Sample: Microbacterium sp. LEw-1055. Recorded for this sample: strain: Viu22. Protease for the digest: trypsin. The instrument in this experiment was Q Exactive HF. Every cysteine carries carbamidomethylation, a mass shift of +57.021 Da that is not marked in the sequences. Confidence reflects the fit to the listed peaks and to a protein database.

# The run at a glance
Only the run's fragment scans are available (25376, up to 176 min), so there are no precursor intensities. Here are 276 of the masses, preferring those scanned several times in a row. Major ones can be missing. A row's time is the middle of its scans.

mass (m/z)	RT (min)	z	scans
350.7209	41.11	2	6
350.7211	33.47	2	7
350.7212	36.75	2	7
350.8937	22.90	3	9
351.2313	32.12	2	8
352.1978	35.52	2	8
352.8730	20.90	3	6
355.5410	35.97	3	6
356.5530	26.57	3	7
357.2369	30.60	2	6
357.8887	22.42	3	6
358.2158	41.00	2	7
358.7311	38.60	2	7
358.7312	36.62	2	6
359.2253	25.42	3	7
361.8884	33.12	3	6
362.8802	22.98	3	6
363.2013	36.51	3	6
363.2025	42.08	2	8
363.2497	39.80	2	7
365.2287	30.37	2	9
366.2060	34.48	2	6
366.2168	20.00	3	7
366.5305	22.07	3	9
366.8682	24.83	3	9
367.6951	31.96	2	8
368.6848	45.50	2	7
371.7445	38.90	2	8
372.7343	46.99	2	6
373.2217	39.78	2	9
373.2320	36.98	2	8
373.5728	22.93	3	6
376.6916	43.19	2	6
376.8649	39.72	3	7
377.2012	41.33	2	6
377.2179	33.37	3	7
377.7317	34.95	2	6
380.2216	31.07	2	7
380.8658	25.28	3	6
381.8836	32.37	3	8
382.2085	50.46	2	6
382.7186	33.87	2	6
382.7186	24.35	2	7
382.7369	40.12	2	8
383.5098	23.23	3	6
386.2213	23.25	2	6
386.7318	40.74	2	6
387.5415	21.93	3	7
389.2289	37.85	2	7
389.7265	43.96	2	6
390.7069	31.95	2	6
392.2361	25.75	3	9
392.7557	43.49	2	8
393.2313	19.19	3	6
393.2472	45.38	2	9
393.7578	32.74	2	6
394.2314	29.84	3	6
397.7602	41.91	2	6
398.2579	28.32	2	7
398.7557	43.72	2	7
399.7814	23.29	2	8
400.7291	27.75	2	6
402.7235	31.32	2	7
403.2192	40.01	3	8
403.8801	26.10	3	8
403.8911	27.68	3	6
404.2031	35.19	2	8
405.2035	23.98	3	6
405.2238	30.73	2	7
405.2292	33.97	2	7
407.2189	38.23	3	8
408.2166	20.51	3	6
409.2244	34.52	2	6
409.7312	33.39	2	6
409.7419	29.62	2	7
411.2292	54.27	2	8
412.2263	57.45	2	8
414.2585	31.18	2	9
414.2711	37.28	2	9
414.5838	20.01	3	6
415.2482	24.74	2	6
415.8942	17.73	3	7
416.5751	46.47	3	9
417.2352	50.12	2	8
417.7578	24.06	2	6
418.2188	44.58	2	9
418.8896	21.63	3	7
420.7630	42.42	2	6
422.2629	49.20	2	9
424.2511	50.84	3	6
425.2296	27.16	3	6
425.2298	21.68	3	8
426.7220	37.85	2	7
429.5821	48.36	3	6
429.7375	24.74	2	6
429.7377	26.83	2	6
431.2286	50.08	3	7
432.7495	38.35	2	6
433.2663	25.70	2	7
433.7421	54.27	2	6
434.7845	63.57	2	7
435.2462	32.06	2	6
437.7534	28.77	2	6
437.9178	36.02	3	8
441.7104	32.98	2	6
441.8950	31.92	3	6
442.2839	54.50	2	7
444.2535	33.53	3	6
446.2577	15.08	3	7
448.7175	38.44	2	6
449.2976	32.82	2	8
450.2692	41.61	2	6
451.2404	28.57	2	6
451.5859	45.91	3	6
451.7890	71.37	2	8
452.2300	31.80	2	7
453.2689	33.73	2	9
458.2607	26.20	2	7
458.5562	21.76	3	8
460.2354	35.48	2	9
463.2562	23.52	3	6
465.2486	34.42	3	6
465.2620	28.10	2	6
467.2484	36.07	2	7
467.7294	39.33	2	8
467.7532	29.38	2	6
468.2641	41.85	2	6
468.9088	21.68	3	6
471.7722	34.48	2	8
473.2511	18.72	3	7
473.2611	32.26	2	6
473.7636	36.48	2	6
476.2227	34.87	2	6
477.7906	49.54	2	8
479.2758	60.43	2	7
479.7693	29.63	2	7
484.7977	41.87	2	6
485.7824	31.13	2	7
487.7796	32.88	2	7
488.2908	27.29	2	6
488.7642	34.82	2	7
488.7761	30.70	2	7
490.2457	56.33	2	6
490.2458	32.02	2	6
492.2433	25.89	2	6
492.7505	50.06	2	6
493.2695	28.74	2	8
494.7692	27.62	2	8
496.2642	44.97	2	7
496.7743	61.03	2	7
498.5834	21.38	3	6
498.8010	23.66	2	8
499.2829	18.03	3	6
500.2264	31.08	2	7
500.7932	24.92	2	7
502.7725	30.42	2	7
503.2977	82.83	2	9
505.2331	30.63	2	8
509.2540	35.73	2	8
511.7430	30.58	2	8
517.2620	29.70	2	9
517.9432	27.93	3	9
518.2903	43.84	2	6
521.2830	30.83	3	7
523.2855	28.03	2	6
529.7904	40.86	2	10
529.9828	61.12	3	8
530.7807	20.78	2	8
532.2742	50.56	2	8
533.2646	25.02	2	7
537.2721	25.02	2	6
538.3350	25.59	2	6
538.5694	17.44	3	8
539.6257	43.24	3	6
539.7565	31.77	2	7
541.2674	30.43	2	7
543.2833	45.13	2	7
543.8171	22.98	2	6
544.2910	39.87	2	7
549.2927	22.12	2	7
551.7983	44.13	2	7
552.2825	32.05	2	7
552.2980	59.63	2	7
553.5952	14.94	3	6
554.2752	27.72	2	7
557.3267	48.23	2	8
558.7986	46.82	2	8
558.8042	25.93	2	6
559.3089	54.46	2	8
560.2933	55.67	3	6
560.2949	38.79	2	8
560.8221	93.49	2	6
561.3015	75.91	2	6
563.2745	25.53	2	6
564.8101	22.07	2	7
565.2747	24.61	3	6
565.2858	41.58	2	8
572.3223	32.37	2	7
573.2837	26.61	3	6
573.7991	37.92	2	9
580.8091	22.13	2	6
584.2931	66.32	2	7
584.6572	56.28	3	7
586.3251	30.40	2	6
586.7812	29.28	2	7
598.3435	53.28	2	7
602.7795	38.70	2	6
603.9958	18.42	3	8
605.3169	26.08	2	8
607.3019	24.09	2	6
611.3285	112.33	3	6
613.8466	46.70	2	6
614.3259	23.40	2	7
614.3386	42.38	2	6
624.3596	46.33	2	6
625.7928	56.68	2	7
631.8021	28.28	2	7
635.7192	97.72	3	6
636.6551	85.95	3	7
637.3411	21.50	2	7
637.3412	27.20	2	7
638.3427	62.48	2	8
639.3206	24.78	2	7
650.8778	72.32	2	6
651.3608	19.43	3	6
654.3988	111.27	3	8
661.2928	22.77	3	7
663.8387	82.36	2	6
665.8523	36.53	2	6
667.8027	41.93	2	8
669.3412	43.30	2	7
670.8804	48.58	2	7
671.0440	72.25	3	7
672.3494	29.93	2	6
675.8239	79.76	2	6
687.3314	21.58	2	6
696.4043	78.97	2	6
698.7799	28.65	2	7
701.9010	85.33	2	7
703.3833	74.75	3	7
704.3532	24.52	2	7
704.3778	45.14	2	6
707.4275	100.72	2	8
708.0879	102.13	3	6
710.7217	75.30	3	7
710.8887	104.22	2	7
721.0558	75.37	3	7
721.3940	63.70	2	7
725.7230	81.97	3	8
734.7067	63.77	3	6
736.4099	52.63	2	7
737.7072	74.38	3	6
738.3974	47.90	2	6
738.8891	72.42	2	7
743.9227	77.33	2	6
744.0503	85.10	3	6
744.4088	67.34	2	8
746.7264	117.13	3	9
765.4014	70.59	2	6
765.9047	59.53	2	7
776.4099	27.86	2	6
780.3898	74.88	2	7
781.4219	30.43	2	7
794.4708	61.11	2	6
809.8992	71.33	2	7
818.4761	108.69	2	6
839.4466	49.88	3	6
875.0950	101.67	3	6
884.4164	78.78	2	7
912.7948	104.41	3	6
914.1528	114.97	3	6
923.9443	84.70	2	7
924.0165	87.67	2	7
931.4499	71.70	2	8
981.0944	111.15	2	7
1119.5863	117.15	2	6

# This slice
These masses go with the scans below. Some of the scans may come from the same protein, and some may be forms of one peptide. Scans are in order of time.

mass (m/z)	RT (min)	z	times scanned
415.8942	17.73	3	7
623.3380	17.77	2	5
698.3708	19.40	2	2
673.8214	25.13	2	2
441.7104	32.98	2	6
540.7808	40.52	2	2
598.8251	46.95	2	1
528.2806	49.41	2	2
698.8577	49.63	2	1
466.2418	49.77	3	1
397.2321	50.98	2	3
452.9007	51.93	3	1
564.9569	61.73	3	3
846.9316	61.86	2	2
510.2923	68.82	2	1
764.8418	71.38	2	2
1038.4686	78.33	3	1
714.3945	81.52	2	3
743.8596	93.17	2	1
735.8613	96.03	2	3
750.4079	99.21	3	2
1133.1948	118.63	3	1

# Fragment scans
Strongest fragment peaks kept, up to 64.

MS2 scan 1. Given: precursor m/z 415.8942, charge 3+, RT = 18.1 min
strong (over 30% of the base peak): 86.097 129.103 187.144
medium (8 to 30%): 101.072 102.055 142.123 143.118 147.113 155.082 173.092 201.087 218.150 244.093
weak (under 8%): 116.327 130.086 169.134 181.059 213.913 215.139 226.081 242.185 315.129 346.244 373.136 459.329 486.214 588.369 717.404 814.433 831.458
Labelled peaks: 147.113: y1+, 218.150: y2+, 346.244: y3+, 459.329: y4+, 588.369: y5+, 717.404: y6+, 831.458: y7+, 215.139: b2+, 129.103: y1-H2O+, 130.086: y1-NH3+, 814.433: y7-NH3+, 187.144: a2+, 173.092: internal AE-CO, 201.087: internal AE, 226.081: internal EN-H2O, 242.185: internal LK, 244.093: internal EN, 315.129: internal AEN, 373.136: internal ENE, 86.097: imm L/I, 102.055: imm E
Candidate peptides:
  TIAENEELKAK	high, 99%

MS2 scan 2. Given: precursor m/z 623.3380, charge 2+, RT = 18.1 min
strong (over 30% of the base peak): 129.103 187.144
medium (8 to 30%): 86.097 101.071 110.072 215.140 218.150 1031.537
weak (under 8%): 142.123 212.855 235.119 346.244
The same neutral mass as scan 1, in a different charge state and at about the same time. The peaks in common include scan 1's b2+, y2+ and y3+.
Labelled peaks: 218.150: y2+, 346.244: y3+, 1031.537: y9+, 215.140: b2+, 129.103: y1-H2O+, 187.144: a2+, 86.097: imm L/I
Candidate peptides:
  TIAENEELKAK	fairly high, 90%

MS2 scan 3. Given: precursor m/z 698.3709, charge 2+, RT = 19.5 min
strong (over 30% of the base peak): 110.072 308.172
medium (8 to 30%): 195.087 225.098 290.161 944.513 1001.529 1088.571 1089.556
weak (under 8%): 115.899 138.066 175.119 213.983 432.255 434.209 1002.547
Labelled peaks: 175.119: y1+, 432.255: y4+, 944.513: y9+, 1001.529: y10+, 1088.571: y11+, 308.172: b3+, 290.161: b3-H2O+, 434.209: b5-H2O+, 195.087: internal GH, 225.098: internal HS, 110.072: imm H
Candidate peptides:
  LGHSGPTVSQTVGR	fairly high, 90%

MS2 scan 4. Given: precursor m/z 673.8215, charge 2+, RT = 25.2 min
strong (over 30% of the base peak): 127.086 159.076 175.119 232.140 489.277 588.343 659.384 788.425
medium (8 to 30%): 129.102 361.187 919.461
Labelled peaks: 175.119: y1+, 232.140: y2+, 361.187: y3+, 489.277: y4+, 588.343: y5+, 659.384: y6+, 788.425: y7+, 919.461: y8+, 159.076: b2+
Candidate peptides:
  TGDGPMEAVKEGR	high, 99%

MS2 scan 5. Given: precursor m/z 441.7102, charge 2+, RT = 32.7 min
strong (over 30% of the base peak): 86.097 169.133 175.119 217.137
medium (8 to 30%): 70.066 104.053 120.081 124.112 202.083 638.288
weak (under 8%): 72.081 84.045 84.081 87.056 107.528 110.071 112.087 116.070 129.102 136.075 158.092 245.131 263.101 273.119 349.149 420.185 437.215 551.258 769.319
Labelled peaks: 175.119: y1+, 437.215: y3+, 551.258: y4+, 638.288: y5+, 769.319: y6+, 245.131: b2+, 158.092: y1-NH3+, 273.119: y2-NH3+, 420.185: y3-NH3+, 217.137: a2+, 202.083: internal SN, 263.101: internal FD, 349.149: internal SNF, 86.097: imm L/I, 87.056: imm N, 104.053: imm M, 112.087: imm R-NH3, 120.081: imm F
Candidate peptides:
  LMSNFDR	high, 99%

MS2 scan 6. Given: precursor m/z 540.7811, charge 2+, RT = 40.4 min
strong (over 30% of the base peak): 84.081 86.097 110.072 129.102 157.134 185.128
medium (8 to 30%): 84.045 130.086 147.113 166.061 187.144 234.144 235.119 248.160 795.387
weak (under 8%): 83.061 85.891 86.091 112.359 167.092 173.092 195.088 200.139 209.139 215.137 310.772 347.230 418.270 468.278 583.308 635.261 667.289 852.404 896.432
Labelled peaks: 147.113: y1+, 248.160: y2+, 347.230: y3+, 583.308: y5+, 795.387: y7+, 896.432: y8+, 185.128: b2+, 635.261: b6+, 129.102: y1-H2O+, 130.086: y1-NH3+, 157.134: a2+, 187.144: internal LT-CO, 215.137: internal LT, 84.081: imm K-NH3, 86.097: imm L/I
Candidate peptides:
  ALTPDDVVTK + a sodium ion in place of a proton (+21.982 Da) (site open)	fairly high, 90%

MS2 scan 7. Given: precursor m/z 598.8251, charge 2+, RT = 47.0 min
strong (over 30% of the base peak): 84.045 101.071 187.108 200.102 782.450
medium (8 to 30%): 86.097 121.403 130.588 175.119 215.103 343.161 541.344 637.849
Labelled peaks: 175.119: y1+, 541.344: y5+, 782.450: y8+, 215.103: b2+, 343.161: b3+, 187.108: a2+, 200.102: internal QA, 84.045: imm Q-NH3, 86.097: imm L/I, 101.071: imm Q
Candidate peptides:
  DVQAPGSPVLGR selected as M+1	fairly high, 90%

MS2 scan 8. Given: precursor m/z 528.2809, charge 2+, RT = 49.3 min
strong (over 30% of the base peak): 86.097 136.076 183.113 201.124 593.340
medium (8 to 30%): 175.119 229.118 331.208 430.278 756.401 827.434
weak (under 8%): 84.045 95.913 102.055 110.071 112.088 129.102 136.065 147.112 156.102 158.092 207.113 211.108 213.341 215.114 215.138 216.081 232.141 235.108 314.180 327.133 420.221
Labelled peaks: 175.119: y1+, 232.141: y2+, 331.208: y3+, 430.278: y4+, 593.340: y5+, 756.401: y6+, 827.434: y7+, 229.118: b2+, 158.092: y1-NH3+, 215.114: y2-NH3+, 314.180: y3-NH3+, 211.108: b2-H2O+, 102.055: a1+, 201.124: a2+, 207.113: internal AY-CO, 235.108: internal AY, 327.133: internal YY, 84.045: imm E-H2O, 112.088: imm R-NH3, 136.076: imm Y
Candidate peptides:
  EVAYYVVGR	high, 99%

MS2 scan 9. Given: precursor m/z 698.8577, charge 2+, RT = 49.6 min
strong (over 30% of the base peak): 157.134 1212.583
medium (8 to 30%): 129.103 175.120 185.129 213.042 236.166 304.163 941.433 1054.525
Labelled peaks: 175.120: y1+, 304.163: y2+, 941.433: y7+, 1054.525: y8+, 1212.583: y10+, 185.129: b2+, 157.134: a2+
Candidate peptides:
  AIGTIEHELEER	fairly high, 90%

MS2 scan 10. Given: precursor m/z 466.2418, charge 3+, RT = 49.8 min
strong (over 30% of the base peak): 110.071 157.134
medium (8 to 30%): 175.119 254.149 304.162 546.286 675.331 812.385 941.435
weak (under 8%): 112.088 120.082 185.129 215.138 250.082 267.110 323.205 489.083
Same neutral mass as scan 9, in a different charge state and at about the same time. Shared peaks include scan 9's b2+, y1+, y2+ and y7+.
Labelled peaks: 175.119: y1+, 304.162: y2+, 546.286: y4+, 675.331: y5+, 812.385: y6+, 941.435: y7+, 185.129: b2+, 157.134: a2+, 215.138: internal TI, 267.110: internal EH, 110.071: imm H, 112.088: imm R-NH3
Candidate peptides:
  AIGTIEHELEER	high, 99%

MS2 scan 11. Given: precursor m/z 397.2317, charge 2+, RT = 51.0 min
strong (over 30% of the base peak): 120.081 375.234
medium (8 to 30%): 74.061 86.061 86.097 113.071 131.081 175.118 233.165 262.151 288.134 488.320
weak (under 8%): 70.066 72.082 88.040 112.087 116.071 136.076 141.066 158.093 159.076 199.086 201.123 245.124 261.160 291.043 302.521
Labelled peaks: 175.118: y1+, 262.151: y2+, 375.234: y3+, 488.320: y4+, 159.076: b2+, 158.093: y1-NH3+, 245.124: y2-NH3+, 141.066: b2-H2O+, 288.134: b3-H2O+, 131.081: a2+, 201.123: internal LS, 233.165: internal FL-CO, 261.160: internal FL, 74.061: imm T, 86.097: imm L/I, 112.087: imm R-NH3, 120.081: imm F
Candidate peptides:
  GTFLLSR	high, 99%

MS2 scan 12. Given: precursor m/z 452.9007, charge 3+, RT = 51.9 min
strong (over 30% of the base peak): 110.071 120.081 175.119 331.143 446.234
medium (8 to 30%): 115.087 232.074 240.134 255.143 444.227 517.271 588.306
Labelled peaks: 175.119: y1+, 446.234: y4+, 517.271: y5+, 588.306: y6+, 232.074: b2+, 331.143: b3+, 444.227: b4+, 255.143: y2-NH3+
Candidate peptides:
  ACVILPDAASSPR	fairly high, 90%

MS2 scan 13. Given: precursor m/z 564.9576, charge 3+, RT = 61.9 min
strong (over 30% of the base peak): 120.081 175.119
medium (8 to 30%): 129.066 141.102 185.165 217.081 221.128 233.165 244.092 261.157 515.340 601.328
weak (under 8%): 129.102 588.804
Labelled peaks: 175.119: y1+, 515.340: y4+, 601.328: y10++, 129.066: b2+, 244.092: b3+, 217.081: internal DT, 233.165: internal FI-CO, 261.157: internal FI, 120.081: imm F
Candidate peptides:
  AGDTFIVTEEDRLAR	fairly high, 90%

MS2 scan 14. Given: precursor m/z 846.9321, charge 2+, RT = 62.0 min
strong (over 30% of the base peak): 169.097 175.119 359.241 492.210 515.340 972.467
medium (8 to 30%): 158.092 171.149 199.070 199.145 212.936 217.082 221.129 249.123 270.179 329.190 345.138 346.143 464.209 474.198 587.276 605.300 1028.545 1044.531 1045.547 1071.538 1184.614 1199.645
Labelled peaks: 175.119: y1+, 359.241: y3+, 515.340: y4+, 345.138: b4+, 492.210: b5+, 605.300: b6+, 158.092: y1-NH3+, 972.467: y8-NH3+, 1071.538: y9-NH3+, 1184.614: y10-NH3+, 474.198: b5-H2O+, 587.276: b6-H2O+, 199.070: internal DT-H2O, 217.082: internal DT, 221.129: internal TF-CO, 249.123: internal TF
Candidate peptides:
  AGDTFIVTEEDRLAR	fairly high, 90%

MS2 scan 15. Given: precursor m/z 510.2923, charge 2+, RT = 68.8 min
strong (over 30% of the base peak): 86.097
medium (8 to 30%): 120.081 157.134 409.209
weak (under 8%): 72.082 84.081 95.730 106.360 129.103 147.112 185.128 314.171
Labelled peaks: 147.112: y1+, 409.209: y3+, 185.128: b2+, 129.103: y1-H2O+, 157.134: a2+, 314.171: internal AEI, 84.081: imm K-NH3, 86.097: imm L/I, 120.081: imm F
Candidate peptides:
  LAAEIIFDK	fairly high, 90%

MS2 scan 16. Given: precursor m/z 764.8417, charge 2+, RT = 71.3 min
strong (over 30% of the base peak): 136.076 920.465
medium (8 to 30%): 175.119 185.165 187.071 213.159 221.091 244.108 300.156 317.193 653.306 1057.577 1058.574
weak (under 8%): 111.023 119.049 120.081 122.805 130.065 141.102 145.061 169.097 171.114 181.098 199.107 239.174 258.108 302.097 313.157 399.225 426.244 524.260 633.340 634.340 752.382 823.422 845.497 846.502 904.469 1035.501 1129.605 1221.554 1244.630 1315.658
Labelled peaks: 175.119: y1+, 524.260: y4+, 653.306: y5+, 752.382: y6+, 823.422: y7+, 920.465: y8+, 1035.501: y9+, 1221.554: y11+, 145.061: b2+, 141.102: internal PA-CO, 169.097: internal PA, 171.114: internal AV, 187.071: internal GE, 221.091: internal GY, 300.156: internal AVE, 302.097: internal GED, 120.081: imm F, 136.076: imm Y
Candidate peptides:
  SGYGEDPAVEFAMR	high, 99%

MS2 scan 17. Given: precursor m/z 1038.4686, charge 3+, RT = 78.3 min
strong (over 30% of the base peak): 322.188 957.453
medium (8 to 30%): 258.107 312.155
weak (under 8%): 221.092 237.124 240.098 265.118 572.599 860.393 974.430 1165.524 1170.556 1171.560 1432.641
Labelled peaks: 322.188: y2+, 860.393: y8+, 957.453: y9+, 1170.556: y11+, 1432.641: y13+, 258.107: b3-H2O+, 974.430: b10-H2O+, 221.092: internal YG, 237.124: internal TY-CO, 265.118: internal TY, 312.155: internal PVD, 1171.560: y11+ M+1
Candidate peptides:
  SSTYGQDGPVPVDSAGYFDNVPGGTAHDFR	low, 60%

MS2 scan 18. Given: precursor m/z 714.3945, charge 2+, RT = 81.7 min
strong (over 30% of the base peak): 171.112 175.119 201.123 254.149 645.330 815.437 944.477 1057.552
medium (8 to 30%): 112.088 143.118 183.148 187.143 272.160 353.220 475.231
Labelled peaks: 175.119: y1+, 475.231: y5+, 645.330: y7+, 815.437: y9+, 944.477: y10+, 1057.552: y11+, 171.112: b2+, 272.160: b3+, 254.149: b3-H2O+, 353.220: b4-H2O+, 143.118: a2+, 201.123: internal TV, 112.088: imm R-NH3
Candidate peptides:
  VATVLEGLGIGAGDR	high, 99%

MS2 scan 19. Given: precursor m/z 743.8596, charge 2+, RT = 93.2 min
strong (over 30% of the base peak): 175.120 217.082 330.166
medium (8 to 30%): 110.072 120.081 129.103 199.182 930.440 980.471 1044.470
Labelled peaks: 175.120: y1+, 1044.470: y8+, 217.082: b2+, 330.166: b3+, 980.471: y8-CH4SO+
Candidate peptides:
  TDLIDTTEM(ox)YLR	fairly high, 90%

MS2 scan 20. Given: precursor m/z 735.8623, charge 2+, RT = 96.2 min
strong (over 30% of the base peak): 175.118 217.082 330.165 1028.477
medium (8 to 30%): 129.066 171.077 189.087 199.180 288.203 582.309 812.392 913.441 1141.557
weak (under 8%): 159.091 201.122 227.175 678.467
Relative to scan 19, the neutral mass is about 15.99 Da lighter. Recurring here: scan 19's b2+, b3+ and y1+. Shifted by that mass: scan 19's y8+ to 1028.477.
Labelled peaks: 175.118: y1+, 288.203: y2+, 582.309: y4+, 812.392: y6+, 913.441: y7+, 1028.477: y8+, 1141.557: y9+, 217.082: b2+, 330.165: b3+, 189.087: a2+, 199.180: internal LI-CO, 227.175: internal LI
Candidate peptides:
  TDLIDTTEMYLR	high, 99%

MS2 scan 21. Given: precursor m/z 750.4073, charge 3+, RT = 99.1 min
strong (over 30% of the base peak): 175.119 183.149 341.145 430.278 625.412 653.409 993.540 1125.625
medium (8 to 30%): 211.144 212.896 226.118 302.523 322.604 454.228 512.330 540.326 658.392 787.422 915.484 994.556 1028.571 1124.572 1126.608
Labelled peaks: 175.119: y1+, 430.278: y4+, 658.392: y6+, 787.422: y7+, 915.484: y8+, 1028.571: y9+, 1125.625: y10+, 540.326: b6+, 653.409: b7+, 993.540: b10+, 1124.572: b11+, 512.330: a6+, 625.412: a7+, 183.149: internal LP-CO, 211.144: internal LP, 226.118: internal PQ, 341.145: internal PQD, 454.228: internal LPQD
Candidate peptides:
  RGGLGVLPQDMPLQELDAAIR	high, 99%

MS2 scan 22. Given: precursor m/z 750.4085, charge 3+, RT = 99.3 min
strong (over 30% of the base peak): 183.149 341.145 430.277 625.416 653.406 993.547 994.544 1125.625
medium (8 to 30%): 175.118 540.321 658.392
Same precursor as scan 21 and at about the same time. The peaks in common include scan 21's b6+, b7+, b10+, y1+, y4+, y6+ and y10+.
Labelled peaks: 175.118: y1+, 430.277: y4+, 658.392: y6+, 1125.625: y10+, 540.321: b6+, 653.406: b7+, 993.547: b10+, 625.416: a7+, 341.145: internal PQD, 994.544: b10+ M+1
Candidate peptides:
  RGGLGVLPQDMPLQELDAAIR	fairly high, 90%

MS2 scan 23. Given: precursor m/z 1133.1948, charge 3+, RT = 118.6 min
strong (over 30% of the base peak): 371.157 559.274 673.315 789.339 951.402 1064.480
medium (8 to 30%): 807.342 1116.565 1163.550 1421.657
Labelled peaks: 559.274: y5+, 673.315: y6+, 951.402: y8+, 1064.480: y9+, 1163.550: y10+, 807.342: b8+, 1116.565: b11+, 789.339: b8-H2O+, 371.157: internal PASD
Candidate peptides:
  TPASDFTSPVIDGWSDSLTGAEVLDYNPDEAK	low, 60%

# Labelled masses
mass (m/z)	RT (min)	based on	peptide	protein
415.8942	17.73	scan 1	TIAENEELKAK	Cell wall synthesis protein Wag31 (A0A147F7U2)
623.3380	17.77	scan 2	TIAENEELKAK	Cell wall synthesis protein Wag31 (A0A147F7U2)
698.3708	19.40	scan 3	LGHSGPTVSQTVGR	DtxR family transcriptional regulator (A0A4Y3QJ04)
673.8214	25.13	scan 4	TGDGPMEAVKEGR	DUF3117 domain-containing protein (A0A2T7WEI2)
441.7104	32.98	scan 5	LMSNFDR	-
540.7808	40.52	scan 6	ALTPDDVVTK plus a sodium ion in place of a proton (+21.982 Da), site not determined	Cell wall synthesis protein Wag31 (A0A147F7U2)
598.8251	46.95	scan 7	DVQAPGSPVLGR selected as M+1	-
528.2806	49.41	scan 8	EVAYYVVGR	-
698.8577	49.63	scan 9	AIGTIEHELEER	uvrB
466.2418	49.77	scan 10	AIGTIEHELEER	uvrB
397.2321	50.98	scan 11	GTFLLSR	Short chain dehydrogenase (A0A4Y3QQA6)
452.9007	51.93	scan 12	ACVILPDAASSPR	-
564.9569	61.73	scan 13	AGDTFIVTEEDRLAR	-
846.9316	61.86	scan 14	AGDTFIVTEEDRLAR	-
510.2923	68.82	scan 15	LAAEIIFDK	-
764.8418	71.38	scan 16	SGYGEDPAVEFAMR	-
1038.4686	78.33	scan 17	SSTYGQDGPVPVDSAGYFDNVPGGTAHDFR (uncertain)	-
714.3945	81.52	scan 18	VATVLEGLGIGAGDR	-
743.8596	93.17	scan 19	TDLIDTTEM(ox)YLR	DtxR family transcriptional regulator (A0A4Y3QJ04)
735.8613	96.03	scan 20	TDLIDTTEMYLR	DtxR family transcriptional regulator (A0A4Y3QJ04)
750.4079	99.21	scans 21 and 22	RGGLGVLPQDMPLQELDAAIR	-
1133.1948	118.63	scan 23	TPASDFTSPVIDGWSDSLTGAEVLDYNPDEAK (uncertain)	-

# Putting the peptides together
- Scans 1, 2 and 6: 2 peptides of Cell wall synthesis protein Wag31 (RSA3_08850, A0A147F7U2, Microbacterium testaceum). These scans cover residues 2-11 and 41-51 of its 206 residues.
- Scans 3, 19 and 20: 2 peptides of DtxR family transcriptional regulator (MTE01_10270, A0A4Y3QJ04, Microbacterium testaceum). These scans cover residues 11-22 and 43-56 of its 241 residues.